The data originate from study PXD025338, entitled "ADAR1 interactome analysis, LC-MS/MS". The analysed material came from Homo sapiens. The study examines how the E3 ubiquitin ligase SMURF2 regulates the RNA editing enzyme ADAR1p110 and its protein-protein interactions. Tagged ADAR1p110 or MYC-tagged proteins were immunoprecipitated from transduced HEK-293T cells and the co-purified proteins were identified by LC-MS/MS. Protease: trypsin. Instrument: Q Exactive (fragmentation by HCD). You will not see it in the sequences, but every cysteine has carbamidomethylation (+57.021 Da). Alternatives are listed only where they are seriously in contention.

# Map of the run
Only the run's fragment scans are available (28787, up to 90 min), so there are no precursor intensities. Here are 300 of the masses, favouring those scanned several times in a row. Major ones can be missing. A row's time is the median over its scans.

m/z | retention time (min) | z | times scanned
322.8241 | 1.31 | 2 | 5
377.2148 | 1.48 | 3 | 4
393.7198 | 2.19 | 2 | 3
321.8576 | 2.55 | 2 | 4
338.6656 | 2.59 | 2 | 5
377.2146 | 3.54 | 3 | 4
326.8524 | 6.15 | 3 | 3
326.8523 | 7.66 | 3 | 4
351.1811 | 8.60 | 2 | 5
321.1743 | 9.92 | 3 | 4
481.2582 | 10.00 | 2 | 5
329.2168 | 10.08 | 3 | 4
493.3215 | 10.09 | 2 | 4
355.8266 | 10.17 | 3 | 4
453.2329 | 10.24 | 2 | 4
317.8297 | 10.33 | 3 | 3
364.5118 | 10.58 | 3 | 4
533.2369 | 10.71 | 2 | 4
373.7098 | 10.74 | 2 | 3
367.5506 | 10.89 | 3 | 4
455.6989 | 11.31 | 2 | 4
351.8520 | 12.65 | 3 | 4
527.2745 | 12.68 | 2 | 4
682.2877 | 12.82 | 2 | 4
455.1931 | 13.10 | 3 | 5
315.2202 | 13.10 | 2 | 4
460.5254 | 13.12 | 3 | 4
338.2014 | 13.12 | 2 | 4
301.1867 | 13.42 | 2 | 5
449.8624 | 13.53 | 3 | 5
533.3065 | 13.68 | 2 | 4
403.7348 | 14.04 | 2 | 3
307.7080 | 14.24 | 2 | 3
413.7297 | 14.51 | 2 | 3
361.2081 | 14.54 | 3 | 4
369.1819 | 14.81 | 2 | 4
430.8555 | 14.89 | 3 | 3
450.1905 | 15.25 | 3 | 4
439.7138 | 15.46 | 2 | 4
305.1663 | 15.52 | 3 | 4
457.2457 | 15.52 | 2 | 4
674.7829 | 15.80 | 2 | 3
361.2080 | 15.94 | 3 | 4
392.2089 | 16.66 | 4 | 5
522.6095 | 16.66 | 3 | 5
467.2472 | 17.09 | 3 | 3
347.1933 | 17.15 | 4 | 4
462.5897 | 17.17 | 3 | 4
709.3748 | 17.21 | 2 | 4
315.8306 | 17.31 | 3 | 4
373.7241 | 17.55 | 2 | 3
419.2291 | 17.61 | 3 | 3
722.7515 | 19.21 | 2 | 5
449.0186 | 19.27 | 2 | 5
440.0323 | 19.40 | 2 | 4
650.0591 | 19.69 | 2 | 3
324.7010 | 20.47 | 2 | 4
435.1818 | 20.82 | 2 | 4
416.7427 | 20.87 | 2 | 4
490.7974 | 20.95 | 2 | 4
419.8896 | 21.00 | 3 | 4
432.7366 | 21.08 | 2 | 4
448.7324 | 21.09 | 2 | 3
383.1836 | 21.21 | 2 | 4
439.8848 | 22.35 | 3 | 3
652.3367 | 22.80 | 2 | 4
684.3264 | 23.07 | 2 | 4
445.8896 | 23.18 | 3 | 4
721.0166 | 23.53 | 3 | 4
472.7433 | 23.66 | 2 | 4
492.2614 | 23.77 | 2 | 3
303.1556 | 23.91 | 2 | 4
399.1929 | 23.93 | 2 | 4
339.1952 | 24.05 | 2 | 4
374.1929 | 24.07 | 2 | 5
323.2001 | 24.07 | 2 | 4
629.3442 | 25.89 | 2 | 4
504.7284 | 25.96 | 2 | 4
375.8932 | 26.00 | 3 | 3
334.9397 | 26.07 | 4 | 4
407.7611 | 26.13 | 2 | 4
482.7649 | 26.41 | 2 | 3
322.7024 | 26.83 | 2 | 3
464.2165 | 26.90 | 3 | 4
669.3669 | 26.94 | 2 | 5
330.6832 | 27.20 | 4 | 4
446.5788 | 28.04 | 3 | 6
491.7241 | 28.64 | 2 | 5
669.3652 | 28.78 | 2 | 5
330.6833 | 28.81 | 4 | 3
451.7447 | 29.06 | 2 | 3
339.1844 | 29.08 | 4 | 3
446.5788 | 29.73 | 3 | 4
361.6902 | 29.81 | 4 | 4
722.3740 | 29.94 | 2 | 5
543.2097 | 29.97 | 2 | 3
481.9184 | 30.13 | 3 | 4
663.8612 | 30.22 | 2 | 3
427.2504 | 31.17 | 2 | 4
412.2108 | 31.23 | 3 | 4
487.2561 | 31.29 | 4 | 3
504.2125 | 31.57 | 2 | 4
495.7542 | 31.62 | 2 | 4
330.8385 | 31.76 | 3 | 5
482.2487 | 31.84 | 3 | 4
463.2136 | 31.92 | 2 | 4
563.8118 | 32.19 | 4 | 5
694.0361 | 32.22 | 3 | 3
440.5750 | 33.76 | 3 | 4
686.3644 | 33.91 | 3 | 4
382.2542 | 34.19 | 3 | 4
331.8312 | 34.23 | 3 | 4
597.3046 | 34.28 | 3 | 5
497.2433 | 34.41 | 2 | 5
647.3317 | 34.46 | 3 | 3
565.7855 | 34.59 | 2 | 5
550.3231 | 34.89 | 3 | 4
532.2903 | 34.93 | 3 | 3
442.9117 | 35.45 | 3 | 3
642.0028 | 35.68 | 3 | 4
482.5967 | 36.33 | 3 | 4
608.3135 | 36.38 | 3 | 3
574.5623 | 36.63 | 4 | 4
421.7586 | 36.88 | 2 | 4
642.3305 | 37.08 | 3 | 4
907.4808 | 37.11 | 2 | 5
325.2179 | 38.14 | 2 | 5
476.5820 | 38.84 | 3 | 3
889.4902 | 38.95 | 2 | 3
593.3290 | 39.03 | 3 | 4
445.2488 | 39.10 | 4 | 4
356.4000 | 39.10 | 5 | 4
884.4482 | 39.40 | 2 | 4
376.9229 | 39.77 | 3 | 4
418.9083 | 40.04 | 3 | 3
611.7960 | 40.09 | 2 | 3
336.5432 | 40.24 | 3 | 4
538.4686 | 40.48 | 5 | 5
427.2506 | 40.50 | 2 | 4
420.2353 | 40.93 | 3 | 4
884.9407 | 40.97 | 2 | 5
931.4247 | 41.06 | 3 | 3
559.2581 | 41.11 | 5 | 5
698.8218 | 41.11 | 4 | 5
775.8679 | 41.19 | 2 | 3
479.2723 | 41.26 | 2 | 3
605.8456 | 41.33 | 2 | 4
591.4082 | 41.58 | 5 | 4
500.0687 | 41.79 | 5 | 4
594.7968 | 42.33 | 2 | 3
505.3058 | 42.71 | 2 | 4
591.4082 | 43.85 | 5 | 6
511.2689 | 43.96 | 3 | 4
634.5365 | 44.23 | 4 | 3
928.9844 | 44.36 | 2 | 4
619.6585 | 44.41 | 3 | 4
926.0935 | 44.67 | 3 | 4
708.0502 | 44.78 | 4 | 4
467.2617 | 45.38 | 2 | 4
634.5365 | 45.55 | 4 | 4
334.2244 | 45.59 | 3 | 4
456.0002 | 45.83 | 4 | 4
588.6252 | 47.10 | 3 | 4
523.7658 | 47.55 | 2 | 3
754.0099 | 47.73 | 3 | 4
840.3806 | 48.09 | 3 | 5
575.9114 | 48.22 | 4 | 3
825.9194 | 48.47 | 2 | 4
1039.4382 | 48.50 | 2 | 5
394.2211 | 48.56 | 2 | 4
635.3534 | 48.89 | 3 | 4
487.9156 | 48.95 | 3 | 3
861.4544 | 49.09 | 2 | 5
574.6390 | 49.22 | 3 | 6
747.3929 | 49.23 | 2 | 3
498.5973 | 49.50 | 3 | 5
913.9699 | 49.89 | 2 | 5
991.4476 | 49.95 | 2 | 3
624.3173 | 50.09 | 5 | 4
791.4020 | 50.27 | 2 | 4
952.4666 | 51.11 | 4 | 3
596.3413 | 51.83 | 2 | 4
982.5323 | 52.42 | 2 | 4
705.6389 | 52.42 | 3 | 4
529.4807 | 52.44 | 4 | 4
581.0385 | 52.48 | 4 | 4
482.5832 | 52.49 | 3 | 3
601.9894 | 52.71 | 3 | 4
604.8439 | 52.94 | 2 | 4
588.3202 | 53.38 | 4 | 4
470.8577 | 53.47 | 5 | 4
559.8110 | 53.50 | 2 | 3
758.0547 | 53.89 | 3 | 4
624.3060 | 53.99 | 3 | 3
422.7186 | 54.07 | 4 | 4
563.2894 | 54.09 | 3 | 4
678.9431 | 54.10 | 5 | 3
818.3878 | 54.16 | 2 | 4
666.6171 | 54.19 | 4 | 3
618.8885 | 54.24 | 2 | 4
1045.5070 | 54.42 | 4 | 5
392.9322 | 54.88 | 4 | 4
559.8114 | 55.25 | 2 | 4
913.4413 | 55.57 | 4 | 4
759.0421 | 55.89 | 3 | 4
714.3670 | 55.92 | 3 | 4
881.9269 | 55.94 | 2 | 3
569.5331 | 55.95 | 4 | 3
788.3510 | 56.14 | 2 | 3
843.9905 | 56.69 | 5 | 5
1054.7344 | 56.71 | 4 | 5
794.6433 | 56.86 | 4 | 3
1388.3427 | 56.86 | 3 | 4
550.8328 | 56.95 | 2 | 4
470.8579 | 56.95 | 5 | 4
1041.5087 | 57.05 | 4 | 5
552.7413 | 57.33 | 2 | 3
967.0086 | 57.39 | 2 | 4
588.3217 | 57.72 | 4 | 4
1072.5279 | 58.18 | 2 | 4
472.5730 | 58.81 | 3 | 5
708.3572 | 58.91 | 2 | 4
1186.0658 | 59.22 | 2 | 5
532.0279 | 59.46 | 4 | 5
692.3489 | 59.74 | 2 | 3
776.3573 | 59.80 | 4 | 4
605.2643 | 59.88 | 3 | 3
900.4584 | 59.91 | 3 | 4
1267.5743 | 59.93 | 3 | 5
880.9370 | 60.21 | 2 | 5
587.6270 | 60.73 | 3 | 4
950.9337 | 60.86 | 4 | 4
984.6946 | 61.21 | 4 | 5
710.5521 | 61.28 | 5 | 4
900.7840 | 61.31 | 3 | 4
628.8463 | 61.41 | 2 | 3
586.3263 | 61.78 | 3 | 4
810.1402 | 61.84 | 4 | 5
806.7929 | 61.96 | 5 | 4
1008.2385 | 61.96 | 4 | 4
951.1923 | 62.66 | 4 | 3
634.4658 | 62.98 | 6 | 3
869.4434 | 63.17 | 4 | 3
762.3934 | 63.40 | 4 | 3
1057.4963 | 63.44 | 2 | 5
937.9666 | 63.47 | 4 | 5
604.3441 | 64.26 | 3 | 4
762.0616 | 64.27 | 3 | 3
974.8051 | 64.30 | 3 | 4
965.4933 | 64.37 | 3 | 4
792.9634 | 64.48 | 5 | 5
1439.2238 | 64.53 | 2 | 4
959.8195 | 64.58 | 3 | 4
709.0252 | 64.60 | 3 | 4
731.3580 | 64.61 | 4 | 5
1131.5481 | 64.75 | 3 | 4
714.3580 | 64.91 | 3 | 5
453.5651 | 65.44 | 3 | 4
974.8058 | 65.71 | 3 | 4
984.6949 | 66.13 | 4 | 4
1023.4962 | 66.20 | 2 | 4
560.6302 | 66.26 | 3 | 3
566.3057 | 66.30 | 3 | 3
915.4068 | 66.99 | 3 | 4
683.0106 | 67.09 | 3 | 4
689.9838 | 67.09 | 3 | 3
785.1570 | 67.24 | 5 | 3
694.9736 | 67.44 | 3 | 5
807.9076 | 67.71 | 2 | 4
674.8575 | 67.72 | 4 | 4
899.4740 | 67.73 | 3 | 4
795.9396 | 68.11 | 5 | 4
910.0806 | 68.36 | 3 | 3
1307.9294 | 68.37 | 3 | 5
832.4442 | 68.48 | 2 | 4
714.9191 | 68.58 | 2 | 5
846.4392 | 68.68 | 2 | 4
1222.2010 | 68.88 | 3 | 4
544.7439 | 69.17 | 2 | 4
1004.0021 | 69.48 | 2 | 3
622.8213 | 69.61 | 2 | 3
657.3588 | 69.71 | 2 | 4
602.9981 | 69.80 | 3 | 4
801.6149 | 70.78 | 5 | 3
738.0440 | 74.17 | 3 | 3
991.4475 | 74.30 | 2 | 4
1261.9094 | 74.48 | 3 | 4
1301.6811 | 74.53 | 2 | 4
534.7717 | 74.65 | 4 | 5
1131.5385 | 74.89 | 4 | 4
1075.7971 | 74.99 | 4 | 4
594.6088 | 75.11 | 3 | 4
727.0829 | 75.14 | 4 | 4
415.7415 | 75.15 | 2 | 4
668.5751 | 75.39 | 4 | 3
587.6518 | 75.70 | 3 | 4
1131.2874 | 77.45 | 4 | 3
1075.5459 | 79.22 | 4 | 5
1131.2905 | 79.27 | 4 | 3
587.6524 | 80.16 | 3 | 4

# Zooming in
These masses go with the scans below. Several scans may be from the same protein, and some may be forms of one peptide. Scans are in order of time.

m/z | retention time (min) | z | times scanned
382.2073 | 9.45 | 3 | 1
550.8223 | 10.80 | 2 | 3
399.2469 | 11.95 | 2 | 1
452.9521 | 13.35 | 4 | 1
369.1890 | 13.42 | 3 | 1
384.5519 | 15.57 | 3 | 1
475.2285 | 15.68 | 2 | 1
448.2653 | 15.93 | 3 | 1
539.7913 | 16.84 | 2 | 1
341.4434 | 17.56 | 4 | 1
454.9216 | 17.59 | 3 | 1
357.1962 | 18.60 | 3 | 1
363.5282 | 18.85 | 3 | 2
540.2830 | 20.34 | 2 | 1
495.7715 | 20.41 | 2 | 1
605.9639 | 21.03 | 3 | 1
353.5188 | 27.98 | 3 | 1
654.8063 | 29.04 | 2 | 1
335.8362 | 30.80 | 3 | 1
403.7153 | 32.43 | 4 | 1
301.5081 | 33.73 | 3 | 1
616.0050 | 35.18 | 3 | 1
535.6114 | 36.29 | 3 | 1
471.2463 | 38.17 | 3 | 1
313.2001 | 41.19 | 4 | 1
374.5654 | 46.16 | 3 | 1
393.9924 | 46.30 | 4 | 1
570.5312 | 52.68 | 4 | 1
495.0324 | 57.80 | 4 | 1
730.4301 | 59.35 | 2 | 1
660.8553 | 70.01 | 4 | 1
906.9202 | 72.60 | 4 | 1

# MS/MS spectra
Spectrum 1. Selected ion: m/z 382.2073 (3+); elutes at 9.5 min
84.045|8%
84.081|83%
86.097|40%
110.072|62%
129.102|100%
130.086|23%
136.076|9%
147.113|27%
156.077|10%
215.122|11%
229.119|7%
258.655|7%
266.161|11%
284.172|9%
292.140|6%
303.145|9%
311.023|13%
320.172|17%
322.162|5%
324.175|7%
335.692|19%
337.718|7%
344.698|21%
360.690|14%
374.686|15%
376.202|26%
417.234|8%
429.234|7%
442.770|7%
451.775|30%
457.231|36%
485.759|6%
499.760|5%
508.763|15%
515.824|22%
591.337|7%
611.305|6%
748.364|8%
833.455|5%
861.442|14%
Explained peaks:
y_1 +K: 147.113
y_2 +H: 284.172
y_5 +GHI: 591.337
y_6^2 +P: 344.698
b_2 +YR: 320.172
b_3 +H: 457.231
b_3^2: 229.119
b_5 +PG: 611.305
b_6 +H: 748.364
b_6^2: 374.686
b_7 +I: 861.442
b_8^2 +H: 499.760
y_1-18: 129.102
y_1-17: 130.086
y_2-18: 266.161
b_2-17: 303.145
a_3: 429.234
a_7: 833.455
parent-18^3: 376.202
internal HPG: 292.140
immonium K-17: 84.081
immonium L/I: 86.097
immonium H: 110.072
immonium Y: 136.076
Rank 1: YRHPGHIHK, 99%
From: Malonyl-CoA-acyl carrier protein transacylase, mitochondrial (MCAT, Q8IVS2)

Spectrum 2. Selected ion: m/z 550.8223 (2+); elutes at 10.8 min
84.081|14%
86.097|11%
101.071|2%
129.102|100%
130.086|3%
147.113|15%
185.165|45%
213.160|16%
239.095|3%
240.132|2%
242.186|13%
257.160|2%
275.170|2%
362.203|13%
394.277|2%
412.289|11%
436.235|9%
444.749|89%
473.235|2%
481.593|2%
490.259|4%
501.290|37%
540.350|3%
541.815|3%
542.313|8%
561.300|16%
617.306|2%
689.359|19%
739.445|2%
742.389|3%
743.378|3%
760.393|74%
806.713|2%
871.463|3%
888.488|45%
Explained peaks:
y_1 +K: 147.113
y_2 +Q: 275.170
y_3 +S: 362.203
y_4 +Q: 490.259
y_5 +A: 561.300
y_6 +Q: 689.359
y_7 +A: 760.393
y_8 +K: 888.488
y_8^2: 444.749
y_9^2 +L: 501.290
b_2 +VL: 213.160
b_4 +KA: 412.289
b_5 +Q: 540.350
b_7 +AQ: 739.445
y_1-18: 129.102
y_1-17: 130.086
y_2-18: 257.160
y_4-17: 473.235
y_7-18: 742.389
y_8-17: 871.463
y_8-17^2: 436.235
b_4-18: 394.277
a_2: 185.165
parent-18^2: 541.815
parent-17^2: 542.313
internal LK: 242.186
immonium K-17: 84.081
immonium L/I: 86.097
immonium Q: 101.071
Rank 1: VLKAQAQSQK, 90%
From: Large ribosomal subunit protein eL34 (RPL34, P49207)

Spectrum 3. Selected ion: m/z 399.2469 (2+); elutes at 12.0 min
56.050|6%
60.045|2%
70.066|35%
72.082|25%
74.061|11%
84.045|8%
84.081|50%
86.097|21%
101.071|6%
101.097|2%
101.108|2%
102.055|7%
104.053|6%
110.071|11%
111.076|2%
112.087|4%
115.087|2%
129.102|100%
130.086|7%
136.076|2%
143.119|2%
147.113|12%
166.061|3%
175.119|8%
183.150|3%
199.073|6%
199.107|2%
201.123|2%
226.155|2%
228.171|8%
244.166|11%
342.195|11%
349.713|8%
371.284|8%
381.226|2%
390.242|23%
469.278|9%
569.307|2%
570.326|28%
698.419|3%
Explained peaks:
y_1 +K: 147.113
y_2 +P: 244.166
y_4 +PQ: 469.278
y_5 +T: 570.326
y_6 +K: 698.419
y_6^2: 349.713
b_2 +VK: 228.171
y_1-18: 129.102
y_1-17: 130.086
y_2-18: 226.155
parent-18^2: 390.242
immonium P: 70.066
immonium V: 72.082
immonium T: 74.061
immonium Q-17: 84.045
immonium K-17: 84.081
immonium Q: 101.071
immonium K: 101.108
Rank 1: VKTPQPK, 90%
From: Histone H1.3 (H1-3, P16402)

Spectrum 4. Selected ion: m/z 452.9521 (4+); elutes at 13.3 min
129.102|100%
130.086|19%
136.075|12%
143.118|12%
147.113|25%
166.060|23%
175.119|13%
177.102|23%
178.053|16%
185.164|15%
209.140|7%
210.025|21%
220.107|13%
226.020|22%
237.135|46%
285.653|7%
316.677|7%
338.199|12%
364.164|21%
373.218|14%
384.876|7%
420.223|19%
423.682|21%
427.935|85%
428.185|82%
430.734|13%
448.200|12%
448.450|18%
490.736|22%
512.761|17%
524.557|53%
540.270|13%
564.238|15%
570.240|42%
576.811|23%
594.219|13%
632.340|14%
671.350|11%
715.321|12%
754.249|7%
Explained peaks:
y_1 +K: 147.113
y_3 +CG: 364.164
y_5 +DD: 594.219
y_6 +C: 754.249
y_13^3: 524.557
y_14^3 +H: 570.240
y_14^4: 427.935
b_2 +VH: 237.135
y_1-18: 129.102
y_1-17: 130.086
a_2: 209.140
parent-18^4: 448.200
immonium Y: 136.075
y_14^4 iso1: 428.185
parent-18^4 iso1: 448.450
Rank 1: VHSGERPYKCDDCGK picked at isotope +1, 90%
From: Zinc finger protein 768 (ZNF768, Q9H5H4)

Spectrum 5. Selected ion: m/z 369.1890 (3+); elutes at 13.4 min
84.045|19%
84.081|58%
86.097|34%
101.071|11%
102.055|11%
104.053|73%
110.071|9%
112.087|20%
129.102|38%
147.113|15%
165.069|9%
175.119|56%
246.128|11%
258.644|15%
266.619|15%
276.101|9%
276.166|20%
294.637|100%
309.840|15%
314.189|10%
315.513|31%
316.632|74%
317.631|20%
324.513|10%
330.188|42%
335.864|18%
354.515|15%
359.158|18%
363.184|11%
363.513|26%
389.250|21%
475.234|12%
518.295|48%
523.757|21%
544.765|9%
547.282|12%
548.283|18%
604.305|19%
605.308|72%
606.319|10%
Explained peaks:
y_1 +R: 175.119
y_2 +T: 276.166
y_3 +L: 389.250
y_4 +E: 518.295
y_7^2 +RCD: 475.234
b_4^2: 294.637
b_5^2 +E: 359.158
parent-18^3: 363.184
parent-17^3: 363.513
immonium E-18: 84.045
immonium L/I: 86.097
immonium E: 102.055
immonium R-17: 112.087
Rank 1: RRCDELTR, 99%
From: Probable ATP-dependent RNA helicase DDX5 (DDX5, P17844)

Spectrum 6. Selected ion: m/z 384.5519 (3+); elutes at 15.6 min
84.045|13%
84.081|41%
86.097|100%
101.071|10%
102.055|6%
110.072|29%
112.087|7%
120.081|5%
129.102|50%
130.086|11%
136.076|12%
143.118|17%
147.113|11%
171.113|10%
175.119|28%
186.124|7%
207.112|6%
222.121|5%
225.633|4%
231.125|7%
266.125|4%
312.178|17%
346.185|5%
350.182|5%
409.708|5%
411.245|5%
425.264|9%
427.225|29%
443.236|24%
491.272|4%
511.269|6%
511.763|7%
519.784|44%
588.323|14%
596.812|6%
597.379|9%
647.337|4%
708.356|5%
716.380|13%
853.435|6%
Explained peaks:
y_1 +R: 175.119
y_2 +H: 312.178
y_3 +L: 425.264
y_4 +Y: 588.323
y_5 +Q: 716.380
y_6 +H: 853.435
y_6^2: 427.225
y_7^2 +K: 491.272
y_8^2 +G: 519.784
b_2 +LG: 171.113
y_5-17^2: 350.182
y_8-17^2: 511.269
a_2: 143.118
internal GK: 186.124
internal HQ: 266.125
immonium Q-17: 84.045
immonium K-17: 84.081
immonium L/I: 86.097
immonium Q: 101.071
immonium H: 110.072
immonium R-17: 112.087
immonium Y: 136.076
Rank 1: LGKHQYLHR, 99%
From: ATP-dependent RNA helicase DHX30 (DHX30, Q7L2E3)

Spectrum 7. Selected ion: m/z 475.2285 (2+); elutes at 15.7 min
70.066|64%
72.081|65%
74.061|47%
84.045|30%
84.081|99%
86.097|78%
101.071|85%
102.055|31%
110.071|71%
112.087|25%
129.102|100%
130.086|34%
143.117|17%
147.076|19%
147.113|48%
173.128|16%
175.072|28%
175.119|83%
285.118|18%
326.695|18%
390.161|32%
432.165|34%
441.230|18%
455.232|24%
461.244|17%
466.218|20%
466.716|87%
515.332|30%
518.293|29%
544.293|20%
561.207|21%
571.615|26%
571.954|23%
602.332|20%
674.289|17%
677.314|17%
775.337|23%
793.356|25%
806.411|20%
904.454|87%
Explained peaks:
y_1 +R: 175.119
y_4 +ELT: 518.293
y_6 +CD: 793.356
b_3 +RCD: 432.165
b_4 +E: 561.207
b_5 +L: 674.289
b_6 +T: 775.337
parent-18^2: 466.218
parent-17^2: 466.716
immonium T: 74.061
immonium E-18: 84.045
immonium L/I: 86.097
immonium E: 102.055
immonium R-17: 112.087
Rank 1: RCDELTR, 99%
From: Probable ATP-dependent RNA helicase DDX5 (DDX5, P17844)

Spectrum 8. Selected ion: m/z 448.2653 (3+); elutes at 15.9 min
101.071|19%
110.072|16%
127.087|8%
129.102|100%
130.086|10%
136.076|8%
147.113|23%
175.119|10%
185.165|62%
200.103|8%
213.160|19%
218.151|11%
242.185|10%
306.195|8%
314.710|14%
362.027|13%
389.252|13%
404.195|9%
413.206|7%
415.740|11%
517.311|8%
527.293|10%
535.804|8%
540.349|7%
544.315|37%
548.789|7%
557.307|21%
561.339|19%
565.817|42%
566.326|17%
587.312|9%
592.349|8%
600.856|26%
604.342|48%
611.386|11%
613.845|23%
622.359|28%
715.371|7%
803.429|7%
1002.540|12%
Compared with scan 2, the neutral mass is about 242.14 Da heavier. Shared peaks include scan 2's b_2, b_5 and y_1. Shifted by that mass, divided by the ion's charge: that scan's y_2 to 517.311 (y_4 here), y_3 to 604.342 (y_5 here), y_5 to 803.429 (y_7 here), y_7 to 1002.540 (y_9 here), y_8^2 to 565.817 (y_10^2 here).
Explained peaks:
y_1 +K: 147.113
y_2 +A: 218.151
y_3 +K[Carbamyl]: 389.252
y_4 +Q: 517.311
y_5 +S: 604.342
y_7 +AQ: 803.429
y_9 +AQ: 1002.540
y_10^2 +K: 565.817
y_11^2 +L: 622.359
b_2 +VL: 213.160
b_5 +KAQ: 540.349
b_6 +A: 611.386
b_6^2: 306.195
y_1-18: 129.102
y_1-17: 130.086
y_5-17: 587.312
y_6-17: 715.371
y_10-17^2: 557.307
y_11-17^2: 613.845
a_2: 185.165
internal AQ: 200.103
internal LK: 242.185
immonium Q: 101.071
Rank 1: VLKAQAQSQK[Carbamyl]AK, 90%
From: Large ribosomal subunit protein eL34 (RPL34, P49207)

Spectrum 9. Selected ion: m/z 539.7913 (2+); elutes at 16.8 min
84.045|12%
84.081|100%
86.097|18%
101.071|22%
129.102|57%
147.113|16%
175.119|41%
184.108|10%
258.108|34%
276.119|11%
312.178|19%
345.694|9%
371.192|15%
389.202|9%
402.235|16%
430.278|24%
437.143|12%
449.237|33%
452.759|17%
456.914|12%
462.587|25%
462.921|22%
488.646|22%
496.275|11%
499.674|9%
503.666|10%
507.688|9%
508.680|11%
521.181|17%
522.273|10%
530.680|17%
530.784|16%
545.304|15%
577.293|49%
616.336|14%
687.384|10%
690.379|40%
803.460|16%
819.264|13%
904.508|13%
Explained peaks:
y_1 +R: 175.119
y_2 +H: 312.178
y_3 +H: 449.237
y_4 +Q: 577.293
y_5 +L: 690.379
y_5^2: 345.694
y_6 +L: 803.460
y_6^2: 402.235
y_7 +T: 904.508
y_7^2: 452.759
y_8^2 +S: 496.275
b_3 +SST: 276.119
b_4 +L: 389.202
b_3-18: 258.108
b_4-18: 371.192
parent-18^2: 530.784
immonium Q-17: 84.045
immonium L/I: 86.097
immonium Q: 101.071
Rank 1: SSTLLQHHR, 99%
From: Zinc finger protein 768 (ZNF768, Q9H5H4)

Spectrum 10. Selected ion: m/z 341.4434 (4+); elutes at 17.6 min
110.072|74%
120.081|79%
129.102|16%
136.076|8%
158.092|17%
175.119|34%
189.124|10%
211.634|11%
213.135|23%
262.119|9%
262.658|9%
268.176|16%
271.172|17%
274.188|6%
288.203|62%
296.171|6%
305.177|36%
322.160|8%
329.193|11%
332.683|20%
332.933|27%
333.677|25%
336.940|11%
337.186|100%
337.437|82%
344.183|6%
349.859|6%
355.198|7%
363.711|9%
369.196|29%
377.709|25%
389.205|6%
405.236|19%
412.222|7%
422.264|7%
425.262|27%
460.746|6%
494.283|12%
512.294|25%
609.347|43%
Explained peaks:
y_1 +R: 175.119
y_2 +I: 288.203
y_3 +H: 425.262
y_3^2: 213.135
y_4 +S: 512.294
y_5 +P: 609.347
y_5^2: 305.177
y_10^3: 412.222
b_3 +KRH: 422.264
b_3^2: 211.634
b_6^2 +FNA: 377.709
y_1-17: 158.092
y_4-18: 494.283
y_5-18^2: 296.171
y_7-17^2: 389.205
b_2-17: 268.176
b_3-17: 405.236
b_5-17^2: 333.677
b_6-17^2: 369.196
b_8-18^2: 460.746
parent-18^4: 336.940
parent-17^4: 337.186
internal FN: 262.119
immonium H: 110.072
immonium F: 120.081
parent-17^4 iso1: 337.437
Rank 1: KRHFNAPSHIR, 99%
From: Large ribosomal subunit protein uL24 (RPL26, P61254)

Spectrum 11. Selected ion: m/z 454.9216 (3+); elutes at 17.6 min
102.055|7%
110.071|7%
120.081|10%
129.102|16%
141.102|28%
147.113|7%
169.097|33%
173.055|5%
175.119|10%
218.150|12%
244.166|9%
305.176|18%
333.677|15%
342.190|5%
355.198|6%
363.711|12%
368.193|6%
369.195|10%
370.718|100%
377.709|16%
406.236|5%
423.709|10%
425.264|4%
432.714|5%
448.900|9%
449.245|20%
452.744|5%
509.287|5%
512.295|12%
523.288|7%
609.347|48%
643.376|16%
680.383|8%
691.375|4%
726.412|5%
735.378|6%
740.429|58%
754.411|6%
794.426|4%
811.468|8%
Same neutral mass as scan 10, in a different charge state and at about the same time. Recurring here: that scan's b_6^2, y_1, y_3, y_4, y_5 and y_5^2.
Explained peaks:
y_1 +R: 175.119
y_3 +HI: 425.264
y_4 +S: 512.295
y_5 +P: 609.347
y_5^2: 305.176
y_6 +A: 680.383
y_7 +N: 794.426
b_5^2: 342.190
b_6 +A: 754.411
b_6^2: 377.709
b_5-17^2: 333.677
b_6-17^2: 369.195
a_6: 726.412
parent-17^3: 449.245
immonium H: 110.071
immonium F: 120.081
Rank 1: KRHFNAPSHIR, 99%
From: Large ribosomal subunit protein uL24 (RPL26, P61254)

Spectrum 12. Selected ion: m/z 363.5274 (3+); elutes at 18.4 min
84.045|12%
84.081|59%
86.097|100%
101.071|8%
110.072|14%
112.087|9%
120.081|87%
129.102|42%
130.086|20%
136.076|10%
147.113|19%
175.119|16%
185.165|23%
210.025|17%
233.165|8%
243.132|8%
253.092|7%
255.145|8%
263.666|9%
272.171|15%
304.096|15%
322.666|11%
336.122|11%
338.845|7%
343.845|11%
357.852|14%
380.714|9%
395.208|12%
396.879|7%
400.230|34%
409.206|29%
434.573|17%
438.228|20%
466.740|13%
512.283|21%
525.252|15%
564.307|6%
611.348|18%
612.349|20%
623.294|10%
Explained peaks:
y_1 +R: 175.119
y_2 +P: 272.171
y_4 +GA: 400.230
y_7^2 +RGF: 380.714
y_8^2 +D: 438.228
b_4^2: 243.132
b_8^2: 409.206
y_2-17: 255.145
b_5-17: 525.252
parent-17^3: 357.852
immonium R-17: 112.087
immonium F: 120.081
Rank 1: GRDRGFGAPR, 99%
From: Probable ATP-dependent RNA helicase DDX5 (DDX5, P17844)

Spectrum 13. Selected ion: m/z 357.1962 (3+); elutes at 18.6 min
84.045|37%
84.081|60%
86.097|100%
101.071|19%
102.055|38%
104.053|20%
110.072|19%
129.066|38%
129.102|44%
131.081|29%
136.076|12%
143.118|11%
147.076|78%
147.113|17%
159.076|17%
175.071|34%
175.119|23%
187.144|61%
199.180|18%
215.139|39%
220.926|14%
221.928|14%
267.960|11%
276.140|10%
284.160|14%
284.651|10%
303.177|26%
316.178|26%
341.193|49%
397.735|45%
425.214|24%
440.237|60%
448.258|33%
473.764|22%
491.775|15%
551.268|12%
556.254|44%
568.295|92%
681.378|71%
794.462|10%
Explained peaks:
y_1 +R: 175.119
y_2 +Q: 303.177
y_3 +H: 440.237
y_4 +Q: 568.295
y_4^2: 284.651
y_5 +I: 681.378
y_5^2: 341.193
y_6 +L: 794.462
y_6^2: 397.735
y_7^2 +T: 448.258
y_8^2 +S: 491.775
b_2 +SS: 175.071
y_4-17: 551.268
y_4-17^2: 276.140
a_2: 147.076
internal TL-28: 187.144
internal TL: 215.139
immonium Q-17: 84.045
immonium L/I: 86.097
immonium Q: 101.071
immonium H: 110.072
Rank 1: SSTLIQHQR, 99%
From: Zinc finger protein 768 (ZNF768, Q9H5H4) (or a close relative)

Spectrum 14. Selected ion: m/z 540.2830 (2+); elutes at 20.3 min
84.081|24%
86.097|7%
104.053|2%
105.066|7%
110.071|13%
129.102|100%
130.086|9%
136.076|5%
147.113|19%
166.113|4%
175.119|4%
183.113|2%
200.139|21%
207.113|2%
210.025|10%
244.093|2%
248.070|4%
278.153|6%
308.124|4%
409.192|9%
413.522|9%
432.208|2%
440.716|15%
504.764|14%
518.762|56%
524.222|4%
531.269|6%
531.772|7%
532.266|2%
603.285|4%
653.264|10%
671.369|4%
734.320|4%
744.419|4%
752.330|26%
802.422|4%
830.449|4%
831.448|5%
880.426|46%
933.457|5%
Explained peaks:
y_1 +K: 147.113
y_2 +M: 278.153
y_3 +M: 409.192
y_4 +D: 524.222
y_5 +E: 653.264
y_6 +V: 752.330
y_7 +K: 880.426
y_7^2: 440.716
y_8^2 +K: 504.764
b_2 +AK: 200.139
b_6: 671.369
b_7 +M: 802.422
b_8 +M: 933.457
y_1-18: 129.102
y_1-17: 130.086
y_6-18: 734.320
y_7-17^2: 432.208
b_2-17: 183.113
parent-17^2: 531.772
immonium K-17: 84.081
immonium M: 104.053
Rank 1: AKKVEDMMK, 99%
From: Elongation factor 2 (EEF2, P13639)

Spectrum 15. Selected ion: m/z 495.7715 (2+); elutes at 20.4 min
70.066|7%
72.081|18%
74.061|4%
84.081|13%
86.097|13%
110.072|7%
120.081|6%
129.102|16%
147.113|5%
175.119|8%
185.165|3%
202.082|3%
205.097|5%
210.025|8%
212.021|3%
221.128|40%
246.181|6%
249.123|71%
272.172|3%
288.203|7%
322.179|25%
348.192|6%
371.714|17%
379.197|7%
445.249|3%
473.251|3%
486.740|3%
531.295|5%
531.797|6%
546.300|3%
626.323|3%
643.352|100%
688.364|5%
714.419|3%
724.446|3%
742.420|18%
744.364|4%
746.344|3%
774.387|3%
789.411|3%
Explained peaks:
y_1 +R: 175.119
y_4 +KNE: 546.300
y_5 +P: 643.352
y_5^2: 322.179
y_6 +V: 742.420
y_6^2: 371.714
b_2 +TF: 249.123
b_3 +V: 348.192
b_4 +P: 445.249
y_5-17: 626.323
a_1: 74.061
a_2: 221.128
immonium P: 70.066
immonium V: 72.081
immonium K-17: 84.081
immonium F: 120.081
Rank 1: TFVPKNER, 99%
From: RNA cytosine C(5)-methyltransferase NSUN2 (NSUN2, Q08J23)

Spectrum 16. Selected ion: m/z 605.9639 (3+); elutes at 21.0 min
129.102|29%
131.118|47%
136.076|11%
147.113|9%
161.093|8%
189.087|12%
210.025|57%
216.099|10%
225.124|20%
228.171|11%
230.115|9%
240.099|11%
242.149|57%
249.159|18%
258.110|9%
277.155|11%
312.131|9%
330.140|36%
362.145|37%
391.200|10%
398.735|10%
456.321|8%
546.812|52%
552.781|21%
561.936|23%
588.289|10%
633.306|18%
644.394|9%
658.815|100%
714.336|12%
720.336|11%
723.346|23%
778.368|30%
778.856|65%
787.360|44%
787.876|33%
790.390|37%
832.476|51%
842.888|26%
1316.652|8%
Explained peaks:
y_1 +K: 147.113
y_5: 633.306
y_6 +S: 720.336
y_11^2: 552.781
y_13 +PD: 1316.652
y_13^2: 658.815
y_14^2 +E: 723.346
y_15^2 +Q: 787.360
b_2 +LQ: 242.149
y_1-18: 129.102
y_14-18^2: 714.336
y_15-18^2: 778.368
y_15-17^2: 778.856
y_16-17^2: 842.888
b_2-17: 225.124
internal QE-28: 230.115
internal QE-18: 240.099
internal QE: 258.110
Rank 1: LQQEPDGAGAKSPTCQK picked at isotope +1, 90%
From: Diacylglycerol kinase zeta (DGKZ, Q13574)

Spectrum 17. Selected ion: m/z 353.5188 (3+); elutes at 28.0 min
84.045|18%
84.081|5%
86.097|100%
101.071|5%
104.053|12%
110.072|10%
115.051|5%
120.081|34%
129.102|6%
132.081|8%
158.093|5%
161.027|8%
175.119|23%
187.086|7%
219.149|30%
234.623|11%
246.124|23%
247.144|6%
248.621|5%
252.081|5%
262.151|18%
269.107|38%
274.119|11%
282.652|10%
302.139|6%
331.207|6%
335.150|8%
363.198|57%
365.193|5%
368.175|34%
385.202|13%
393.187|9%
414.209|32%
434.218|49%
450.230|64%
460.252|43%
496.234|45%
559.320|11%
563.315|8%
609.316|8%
Explained peaks:
y_1 +R: 175.119
y_2 +S: 262.151
y_3 +T: 363.198
y_4 +S: 450.230
y_5 +L: 563.315
b_2 +MH: 269.107
b_3 +V: 368.175
b_4 +Q: 496.234
b_4^2: 248.621
b_5 +L: 609.316
y_1-17: 158.093
internal HVQ: 365.193
immonium Q-17: 84.045
immonium L/I: 86.097
immonium Q: 101.071
immonium M: 104.053
immonium H: 110.072
Rank 1: MHVQLSTSR, 99%
From: RNA-binding protein 4 (RBM4, Q9BWF3) (or a close relative)

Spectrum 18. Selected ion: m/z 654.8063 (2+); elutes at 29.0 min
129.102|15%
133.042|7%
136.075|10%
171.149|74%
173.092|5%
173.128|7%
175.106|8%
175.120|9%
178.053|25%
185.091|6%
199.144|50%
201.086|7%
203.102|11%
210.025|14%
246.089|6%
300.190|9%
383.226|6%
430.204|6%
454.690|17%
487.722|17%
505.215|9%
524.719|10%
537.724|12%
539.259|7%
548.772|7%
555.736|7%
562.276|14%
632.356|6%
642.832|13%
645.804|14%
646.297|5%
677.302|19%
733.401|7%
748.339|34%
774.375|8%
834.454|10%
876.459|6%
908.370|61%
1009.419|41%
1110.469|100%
Explained peaks:
y_1 +R: 175.120
y_4 +CNL: 562.276
y_5 +D: 677.302
y_6 +A: 748.339
y_7 +C: 908.370
y_7^2: 454.690
y_8 +T: 1009.419
y_8^2: 505.215
y_9 +T: 1110.469
y_9^2: 555.736
b_2 +VV: 199.144
b_3 +T: 300.190
b_4-18: 383.226
a_2: 171.149
parent-18^2: 645.804
parent-17^2: 646.297
internal TT-28: 175.106
internal TT-18: 185.091
internal TT: 203.102
immonium C(cam): 133.042
Rank 1: VVTTCADCNLR, 99%
From: WD repeat-containing protein 76 (WDR76, Q9H967)

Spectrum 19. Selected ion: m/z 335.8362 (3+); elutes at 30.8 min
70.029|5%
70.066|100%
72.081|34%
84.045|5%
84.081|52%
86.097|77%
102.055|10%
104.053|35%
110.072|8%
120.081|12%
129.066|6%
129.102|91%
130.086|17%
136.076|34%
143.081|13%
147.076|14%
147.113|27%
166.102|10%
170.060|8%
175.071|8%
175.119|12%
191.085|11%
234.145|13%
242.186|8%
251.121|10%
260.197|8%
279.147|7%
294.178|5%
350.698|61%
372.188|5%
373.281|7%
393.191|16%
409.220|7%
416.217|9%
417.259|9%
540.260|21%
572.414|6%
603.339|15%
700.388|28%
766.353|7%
Explained peaks:
y_1 +R: 175.119
y_3 +NK: 417.259
y_4 +W: 603.339
y_5 +P: 700.388
y_5^2: 350.698
y_6^2 +M: 416.217
b_2 +SS: 175.071
a_2: 147.076
immonium P: 70.066
immonium K-17: 84.081
immonium M: 104.053
Rank 1: SSMPWNKR, 99%
From: RNA cytosine C(5)-methyltransferase NSUN2 (NSUN2, Q08J23)

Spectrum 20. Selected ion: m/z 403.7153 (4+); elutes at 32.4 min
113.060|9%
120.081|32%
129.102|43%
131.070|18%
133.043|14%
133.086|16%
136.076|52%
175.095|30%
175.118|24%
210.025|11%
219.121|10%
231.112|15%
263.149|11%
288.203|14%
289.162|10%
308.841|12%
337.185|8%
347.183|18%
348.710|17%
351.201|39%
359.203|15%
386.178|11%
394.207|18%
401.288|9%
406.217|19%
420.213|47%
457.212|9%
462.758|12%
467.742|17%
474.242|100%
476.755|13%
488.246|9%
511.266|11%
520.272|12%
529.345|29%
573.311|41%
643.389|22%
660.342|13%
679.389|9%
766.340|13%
Explained peaks:
y_1 +R: 175.118
y_2 +N: 289.162
y_4 +AN: 474.242
y_5 +V: 573.311
y_6 +S: 660.342
b_7: 679.389
b_8^2 +C: 420.213
b_9^2 +I: 476.755
b_10^2 +S: 520.272
b_10^3: 347.183
y_3-17: 386.178
y_4-17: 457.212
b_10-18^2: 511.266
immonium C(cam): 133.043
Rank 1: SGKHIGVCISVANNR, 99%
From: Heterogeneous nuclear ribonucleoprotein Q (SYNCRIP, O60506)

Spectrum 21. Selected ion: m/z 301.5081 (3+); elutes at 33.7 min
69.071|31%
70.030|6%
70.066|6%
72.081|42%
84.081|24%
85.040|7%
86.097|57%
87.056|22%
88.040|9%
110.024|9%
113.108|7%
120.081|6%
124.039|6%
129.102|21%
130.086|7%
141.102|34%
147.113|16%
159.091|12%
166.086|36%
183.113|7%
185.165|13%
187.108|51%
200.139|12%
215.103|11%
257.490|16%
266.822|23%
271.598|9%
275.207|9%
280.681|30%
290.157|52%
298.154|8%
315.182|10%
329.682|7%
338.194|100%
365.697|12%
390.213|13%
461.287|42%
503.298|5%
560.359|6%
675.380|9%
Explained peaks:
y_1 +K: 147.113
y_2 +K: 275.207
y_3 +W: 461.287
y_4 +V: 560.359
y_4^2: 280.681
y_5 +D: 675.380
y_5^2: 338.194
y_1-18: 129.102
y_1-17: 130.086
y_5-17^2: 329.682
a_1: 87.056
a_2: 200.139
internal DV-28: 187.108
internal DV: 215.103
internal WK: 315.182
immonium V: 72.081
immonium K-17: 84.081
immonium L/I: 86.097
immonium D: 88.040
immonium W: 159.091
Rank 1: NIDVWKK, 99%
From: RNA cytosine C(5)-methyltransferase NSUN2 (NSUN2, Q08J23)

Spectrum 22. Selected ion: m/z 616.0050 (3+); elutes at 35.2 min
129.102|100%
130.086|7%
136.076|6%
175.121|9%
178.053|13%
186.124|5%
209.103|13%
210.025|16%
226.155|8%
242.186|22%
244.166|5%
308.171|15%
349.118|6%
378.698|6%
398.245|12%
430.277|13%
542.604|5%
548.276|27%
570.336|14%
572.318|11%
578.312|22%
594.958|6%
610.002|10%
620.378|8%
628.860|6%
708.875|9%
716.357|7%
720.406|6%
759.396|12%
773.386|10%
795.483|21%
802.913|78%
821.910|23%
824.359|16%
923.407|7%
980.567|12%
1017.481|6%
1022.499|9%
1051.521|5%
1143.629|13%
Explained peaks:
y_1 +R: 175.121
y_5: 570.336
y_7 +PK: 795.483
y_7^2: 398.245
y_10 +GGA: 980.567
y_11 +Y: 1143.629
y_11^2: 572.318
y_12^2 +I: 628.860
y_13^2 +C: 708.875
y_14^2 +T: 759.396
y_15^2 +S: 802.913
y_16^3 +K: 578.312
b_2 +LK: 242.186
b_10: 1051.521
parent-18^3: 610.002
internal STC: 349.118
immonium Y: 136.076
Rank 1: LKSTCIYGGAPKGPQIR, 99%
From: Probable ATP-dependent RNA helicase DDX5 (DDX5, P17844) (or a close relative)

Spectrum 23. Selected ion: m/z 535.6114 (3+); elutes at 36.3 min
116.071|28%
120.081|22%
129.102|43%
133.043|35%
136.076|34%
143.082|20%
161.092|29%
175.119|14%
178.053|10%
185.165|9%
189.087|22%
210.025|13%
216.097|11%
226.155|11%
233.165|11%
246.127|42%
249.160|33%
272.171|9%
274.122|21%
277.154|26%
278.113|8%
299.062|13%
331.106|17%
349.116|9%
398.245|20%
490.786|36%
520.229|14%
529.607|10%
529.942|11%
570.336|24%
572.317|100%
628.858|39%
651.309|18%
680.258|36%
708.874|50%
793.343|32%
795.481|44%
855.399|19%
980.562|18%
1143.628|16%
Relative to scan 22, the neutral mass is about 241.18 Da lighter. Recurring here: scan 22's y_5, y_7, y_7^2, y_10, y_11, y_11^2, y_12^2 and y_13^2.
Explained peaks:
y_1 +R: 175.119
y_5: 570.336
y_7 +PK: 795.481
y_7^2: 398.245
y_10 +GGA: 980.562
y_10^2: 490.786
y_11 +Y: 1143.628
y_11^2: 572.317
y_12^2 +I: 628.858
y_13^2 +C: 708.874
b_2 +ST: 189.087
b_3 +C: 349.116
y_5-17^2: 277.154
b_3-18: 331.106
a_2: 161.092
parent-18^3: 529.607
internal PK: 226.155
internal CI-28: 246.127
internal CI: 274.122
internal YGG: 278.113
immonium C(cam): 133.043
immonium Y: 136.076
parent-18^3 iso1: 529.942
Rank 1: STCIYGGAPKGPQIR, 99%
From: Probable ATP-dependent RNA helicase DDX5 (DDX5, P17844) (or a close relative)

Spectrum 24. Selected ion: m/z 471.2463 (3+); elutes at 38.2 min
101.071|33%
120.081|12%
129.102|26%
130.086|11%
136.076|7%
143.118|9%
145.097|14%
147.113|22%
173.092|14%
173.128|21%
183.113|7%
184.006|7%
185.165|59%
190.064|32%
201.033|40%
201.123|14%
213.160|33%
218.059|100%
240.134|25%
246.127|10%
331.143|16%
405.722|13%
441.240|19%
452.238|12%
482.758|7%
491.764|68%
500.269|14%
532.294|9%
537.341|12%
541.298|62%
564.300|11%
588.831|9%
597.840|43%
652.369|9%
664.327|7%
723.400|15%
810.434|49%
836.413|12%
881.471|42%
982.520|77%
Explained peaks:
y_1 +K: 147.113
y_4 +KYV: 537.341
y_5 +D: 652.369
y_6 +A: 723.400
y_7 +S: 810.434
y_7^2: 405.722
y_8 +A: 881.471
y_8^2: 441.240
y_9 +T: 982.520
y_9^2: 491.764
y_10^2 +V: 541.298
y_11^2 +L: 597.840
y_12^3 +C: 452.238
b_2 +GC: 218.059
b_3 +L: 331.143
y_1-18: 129.102
y_1-17: 130.086
y_9-18^2: 482.758
y_10-18^2: 532.294
y_11-18^2: 588.831
a_2: 190.064
internal TA-28: 145.097
internal TA: 173.092
internal VT-28: 173.128
internal VT-18: 183.113
internal LV-28: 185.165
internal VT: 201.123
internal LV: 213.160
immonium Y: 136.076
Rank 1: GCLVTASADKYVK, 99%
From: Periodic tryptophan protein 1 homolog (PWP1, Q13610)

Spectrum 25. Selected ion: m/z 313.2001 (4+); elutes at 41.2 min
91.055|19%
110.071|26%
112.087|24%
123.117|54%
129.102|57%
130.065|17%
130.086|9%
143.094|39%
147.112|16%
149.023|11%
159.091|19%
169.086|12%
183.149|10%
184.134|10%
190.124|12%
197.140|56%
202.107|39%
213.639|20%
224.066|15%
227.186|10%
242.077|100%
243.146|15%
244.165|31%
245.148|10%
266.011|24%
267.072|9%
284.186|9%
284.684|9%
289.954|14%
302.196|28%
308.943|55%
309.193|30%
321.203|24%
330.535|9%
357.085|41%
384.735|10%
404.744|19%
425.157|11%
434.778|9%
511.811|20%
Explained peaks:
y_1 +K: 147.112
y_2 +P: 244.165
y_6^2: 404.744
y_8^2 +TL: 511.811
y_1-18: 129.102
y_1-17: 130.086
parent-17^4: 308.943
immonium H: 110.071
immonium W: 159.091
parent-17^4 iso1: 309.193
Rank 1: KVTLHIKWPK, 90%
From: ATP-dependent RNA helicase DHX30 (DHX30, Q7L2E3)

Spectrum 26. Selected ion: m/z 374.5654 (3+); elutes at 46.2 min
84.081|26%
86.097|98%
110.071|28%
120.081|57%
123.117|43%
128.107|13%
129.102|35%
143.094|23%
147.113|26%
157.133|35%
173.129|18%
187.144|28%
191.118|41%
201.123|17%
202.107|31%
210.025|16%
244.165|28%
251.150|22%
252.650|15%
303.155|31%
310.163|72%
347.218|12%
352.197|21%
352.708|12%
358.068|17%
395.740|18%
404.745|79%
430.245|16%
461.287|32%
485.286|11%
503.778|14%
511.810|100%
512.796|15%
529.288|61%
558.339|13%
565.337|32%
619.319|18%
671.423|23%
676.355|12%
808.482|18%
Compared with scan 25, this peptide measures about 128.10 Da lighter. Shared peaks include that scan's y_1, y_2, y_6^2 and y_8^2.
Explained peaks:
y_1 +K: 147.113
y_2 +P: 244.165
y_3 +W: 430.245
y_4 +K: 558.339
y_5 +I: 671.423
y_6 +H: 808.482
y_6^2: 404.745
y_7^2 +L: 461.287
y_8^2 +T: 511.810
b_2 +VT: 201.123
y_1-18: 129.102
a_2: 173.129
internal LH: 251.150
internal TLH: 352.197
immonium K-17: 84.081
immonium L/I: 86.097
immonium H: 110.071
Rank 1: VTLHIKWPK, 99%
From: ATP-dependent RNA helicase DHX30 (DHX30, Q7L2E3)

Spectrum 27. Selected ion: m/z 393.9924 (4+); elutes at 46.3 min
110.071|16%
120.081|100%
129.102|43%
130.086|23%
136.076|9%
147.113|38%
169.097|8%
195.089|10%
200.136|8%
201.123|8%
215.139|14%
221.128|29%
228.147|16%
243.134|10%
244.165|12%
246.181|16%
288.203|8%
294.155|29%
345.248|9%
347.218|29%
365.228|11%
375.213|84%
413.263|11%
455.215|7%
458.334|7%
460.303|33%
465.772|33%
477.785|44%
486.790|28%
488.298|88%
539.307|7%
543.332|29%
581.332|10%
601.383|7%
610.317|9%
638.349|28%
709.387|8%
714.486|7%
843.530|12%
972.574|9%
Explained peaks:
y_1 +K: 147.113
y_2 +V: 246.181
y_3 +V: 345.248
y_4 +I: 458.334
y_6 +QK: 714.486
y_7 +E: 843.530
y_8 +E: 972.574
y_8^2: 486.790
y_9^2 +I: 543.332
b_2 +RA: 228.147
b_3 +F: 375.213
b_4 +L: 488.298
b_5 +I: 601.383
y_1-18: 129.102
y_1-17: 130.086
y_7-18^2: 413.263
y_8-18^2: 477.785
a_3: 347.218
a_4: 460.303
internal IE-28: 215.139
internal IE: 243.134
immonium F: 120.081
Rank 1: RAFLIEEQKIVVK, 99%
From: Large ribosomal subunit protein eL34 (RPL34, P49207)

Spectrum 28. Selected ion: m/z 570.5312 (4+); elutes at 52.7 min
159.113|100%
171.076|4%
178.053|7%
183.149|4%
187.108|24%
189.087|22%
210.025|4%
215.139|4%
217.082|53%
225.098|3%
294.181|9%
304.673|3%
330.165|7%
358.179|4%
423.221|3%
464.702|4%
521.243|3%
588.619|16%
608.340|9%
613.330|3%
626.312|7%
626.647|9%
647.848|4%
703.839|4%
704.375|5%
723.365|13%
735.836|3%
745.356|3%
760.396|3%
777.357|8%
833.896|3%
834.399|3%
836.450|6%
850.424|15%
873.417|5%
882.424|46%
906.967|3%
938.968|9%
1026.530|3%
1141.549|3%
Explained peaks:
y_2 +FK: 294.181
y_12^2: 777.357
y_13^2 +I: 833.896
y_14^2 +P: 882.424
y_14^3: 588.619
y_15^2 +L: 938.968
y_15^3: 626.312
b_2 +SV: 187.108
y_14-18^2: 873.417
a_2: 159.113
internal SE-28: 189.087
internal SE: 217.082
internal SEL: 330.165
y_15^3 iso1: 626.647
y_13^2 iso1: 834.399
Rank 1: SVSELPIVHRDWLNGKTFK plus an iron(III) ion in place of three protons (+52.911 Da), site not determined, 40%

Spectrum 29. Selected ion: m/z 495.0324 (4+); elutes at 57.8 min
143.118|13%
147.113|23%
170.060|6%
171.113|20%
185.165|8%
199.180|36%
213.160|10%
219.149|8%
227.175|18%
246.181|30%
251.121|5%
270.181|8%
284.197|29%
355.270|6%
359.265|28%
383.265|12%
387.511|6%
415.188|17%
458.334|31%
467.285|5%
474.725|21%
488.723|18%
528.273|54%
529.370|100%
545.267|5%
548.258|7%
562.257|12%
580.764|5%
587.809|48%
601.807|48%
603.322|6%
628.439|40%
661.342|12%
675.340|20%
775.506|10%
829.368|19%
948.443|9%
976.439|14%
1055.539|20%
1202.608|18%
Explained peaks:
y_1 +K: 147.113
y_2 +V: 246.181
y_3 +L: 359.265
y_4 +V: 458.334
y_5 +A: 529.370
y_6 +V: 628.439
y_7 +F: 775.506
b_2 +IL: 227.175
b_10: 1055.539
b_10^2: 528.273
b_11 +F: 1202.608
b_11^2: 601.807
b_12^2 +F: 675.340
a_2: 199.180
internal VA-28: 143.118
internal VA: 171.113
internal VL-28: 185.165
internal VL: 213.160
internal VAV: 270.181
internal AVL: 284.197
internal VAVL: 383.265
Rank 1: ILPHHQNTGGFFVAVLVK, 99%
From: RNA cytosine C(5)-methyltransferase NSUN2 (NSUN2, Q08J23)

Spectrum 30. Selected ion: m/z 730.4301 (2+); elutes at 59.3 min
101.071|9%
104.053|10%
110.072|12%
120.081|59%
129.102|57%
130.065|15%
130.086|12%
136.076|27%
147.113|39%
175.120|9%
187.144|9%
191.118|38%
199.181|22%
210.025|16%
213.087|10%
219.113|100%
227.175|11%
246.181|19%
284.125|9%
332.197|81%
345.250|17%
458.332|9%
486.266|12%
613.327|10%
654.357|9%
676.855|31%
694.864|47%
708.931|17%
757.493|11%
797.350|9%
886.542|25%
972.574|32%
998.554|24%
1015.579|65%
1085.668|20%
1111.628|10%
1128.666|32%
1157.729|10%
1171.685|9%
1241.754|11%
Relative to scan 27, the neutral mass is about 113.09 Da lighter. Recurring here: that scan's y_1, y_2, y_3 and y_4.
Explained peaks:
y_1 +K: 147.113
y_2 +V: 246.181
y_3 +V: 345.250
y_4 +I: 458.332
y_6 +QK[Carbamyl]: 757.493
y_7 +E: 886.542
y_8 +E: 1015.579
y_9 +I: 1128.666
y_10 +L: 1241.754
b_2 +AF: 219.113
b_3 +L: 332.197
y_1-18: 129.102
y_1-17: 130.086
y_8-17: 998.554
y_9-17: 1111.628
a_2: 191.118
internal LI-28: 199.181
internal LI: 227.175
immonium Q: 101.071
immonium F: 120.081
Rank 1: AFLIEEQK[Carbamyl]IVVK, 90%
From: Large ribosomal subunit protein eL34 (RPL34, P49207)

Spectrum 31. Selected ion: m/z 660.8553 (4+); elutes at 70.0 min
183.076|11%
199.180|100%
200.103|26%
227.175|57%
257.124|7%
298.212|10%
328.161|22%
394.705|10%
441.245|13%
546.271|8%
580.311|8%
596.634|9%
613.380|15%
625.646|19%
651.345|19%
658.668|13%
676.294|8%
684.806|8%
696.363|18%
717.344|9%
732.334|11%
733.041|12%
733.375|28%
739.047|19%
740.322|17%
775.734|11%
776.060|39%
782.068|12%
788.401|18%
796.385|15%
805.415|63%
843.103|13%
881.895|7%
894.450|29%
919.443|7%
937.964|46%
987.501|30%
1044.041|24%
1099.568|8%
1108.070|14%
Explained peaks:
y_4: 580.311
y_5 +A: 651.345
y_6 +H: 788.401
y_6^2: 394.705
y_7 +M: 919.443
y_11^2: 732.334
y_12^2 +K: 796.385
y_14^2 +PV: 894.450
y_14^3: 596.634
y_15^2 +S: 937.964
y_15^3: 625.646
y_16^2 +V: 987.501
y_16^3: 658.668
y_17^2 +L: 1044.041
y_17^3: 696.363
y_18^2 +Q: 1108.070
y_18^3: 739.047
y_20^3 +AQ: 805.415
y_21^3 +L: 843.103
b_2 +LL: 227.175
b_3 +A: 298.212
a_2: 199.180
internal AQ: 200.103
internal QQ: 257.124
internal AQQ: 328.161
internal LAQQ: 441.245
Rank 1: LLAQQLVSPVKWEQTMHAIYER, 99%
From: Malonyl-CoA-acyl carrier protein transacylase, mitochondrial (MCAT, Q8IVS2)

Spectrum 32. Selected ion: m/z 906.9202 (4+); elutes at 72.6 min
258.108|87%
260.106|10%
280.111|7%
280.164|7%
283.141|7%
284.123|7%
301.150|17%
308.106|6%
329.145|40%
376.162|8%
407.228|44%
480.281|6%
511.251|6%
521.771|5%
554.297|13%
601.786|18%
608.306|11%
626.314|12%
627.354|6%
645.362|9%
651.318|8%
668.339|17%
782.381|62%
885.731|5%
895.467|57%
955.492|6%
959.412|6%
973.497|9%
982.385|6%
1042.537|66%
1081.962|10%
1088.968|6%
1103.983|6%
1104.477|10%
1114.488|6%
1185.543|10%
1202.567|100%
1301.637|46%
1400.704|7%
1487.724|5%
Explained peaks: no ion series assigned
Rank 1: not identified

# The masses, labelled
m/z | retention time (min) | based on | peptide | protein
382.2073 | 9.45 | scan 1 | YRHPGHIHK | MCAT
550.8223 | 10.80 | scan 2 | VLKAQAQSQK | RPL34
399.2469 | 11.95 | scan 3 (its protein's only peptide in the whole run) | VKTPQPK | H1-3 (rests on one peptide)
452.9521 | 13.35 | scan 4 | VHSGERPYKCDDCGK picked at isotope +1 | ZNF768
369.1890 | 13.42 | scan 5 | RRCDELTR | DDX5
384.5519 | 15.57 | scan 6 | LGKHQYLHR | DHX30
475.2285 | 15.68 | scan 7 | RCDELTR | DDX5
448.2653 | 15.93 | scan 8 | VLKAQAQSQK[Carbamyl]AK | RPL34
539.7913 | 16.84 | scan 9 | SSTLLQHHR | ZNF768
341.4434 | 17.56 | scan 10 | KRHFNAPSHIR | RPL26
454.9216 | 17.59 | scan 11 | KRHFNAPSHIR | RPL26
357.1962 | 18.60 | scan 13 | SSTLIQHQR | ZNF768 (or a close relative)
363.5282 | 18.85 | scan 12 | GRDRGFGAPR | DDX5
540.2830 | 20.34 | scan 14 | AKKVEDMMK | EEF2
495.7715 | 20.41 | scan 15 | TFVPKNER | NSUN2
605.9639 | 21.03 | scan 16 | LQQEPDGAGAKSPTCQK picked at isotope +1 | DGKZ
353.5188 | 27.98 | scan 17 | MHVQLSTSR | RBM4 (or a close relative)
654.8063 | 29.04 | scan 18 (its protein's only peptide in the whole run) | VVTTCADCNLR | WDR76 (rests on one peptide)
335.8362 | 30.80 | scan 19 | SSMPWNKR | NSUN2
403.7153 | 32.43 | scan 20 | SGKHIGVCISVANNR | SYNCRIP
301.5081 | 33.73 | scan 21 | NIDVWKK | NSUN2
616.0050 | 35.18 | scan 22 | LKSTCIYGGAPKGPQIR | DDX5 (or a close relative)
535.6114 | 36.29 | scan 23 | STCIYGGAPKGPQIR | DDX5 (or a close relative)
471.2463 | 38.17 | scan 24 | GCLVTASADKYVK | PWP1
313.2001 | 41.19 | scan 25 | KVTLHIKWPK | DHX30
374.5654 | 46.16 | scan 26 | VTLHIKWPK | DHX30
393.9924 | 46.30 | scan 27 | RAFLIEEQKIVVK | RPL34
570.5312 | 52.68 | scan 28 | SVSELPIVHRDWLNGKTFK plus an iron(III) ion in place of three protons (+52.911 Da), site not determined (only a guess) | -
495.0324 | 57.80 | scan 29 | ILPHHQNTGGFFVAVLVK | NSUN2
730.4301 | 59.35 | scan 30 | AFLIEEQK[Carbamyl]IVVK | RPL34
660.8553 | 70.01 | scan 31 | LLAQQLVSPVKWEQTMHAIYER | MCAT
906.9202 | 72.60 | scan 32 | no label | -

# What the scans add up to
- Scans 1 and 31: 2 peptides of Malonyl-CoA-acyl carrier protein transacylase, mitochondrial (MCAT, Q8IVS2). These scans cover residues 306-336 of its 390 residues.
- Scans 2, 8, 27 and 30: 4 peptides of Large ribosomal subunit protein eL34 (RPL34, P49207). These scans cover residues 93-117 of its 117 residues.
- Scans 4, 9 and 13: 3 peptides of Zinc finger protein 768 (ZNF768, Q9H5H4). These scans cover residues 469-477 and 497-520 of its 540 residues. 1 of the peptides could also come from a close relative.
- Scans 5, 7, 12, 22 and 23: 5 peptides of Probable ATP-dependent RNA helicase DDX5 (DDX5, P17844). These scans cover residues 11-20, 196-212 and 352-359 of its 614 residues. 2 of the peptides could also come from a close relative.
- Scans 6, 25 and 26: 3 peptides of ATP-dependent RNA helicase DHX30 (DHX30, Q7L2E3). These scans cover residues 86-95 and 630-638 of its 1194 residues.
- Scans 15, 19, 21 and 29: 4 peptides of RNA cytosine C(5)-methyltransferase NSUN2 (NSUN2, Q08J23). These scans cover residues 280-286, 412-429, 431-438 and 688-695 of its 767 residues.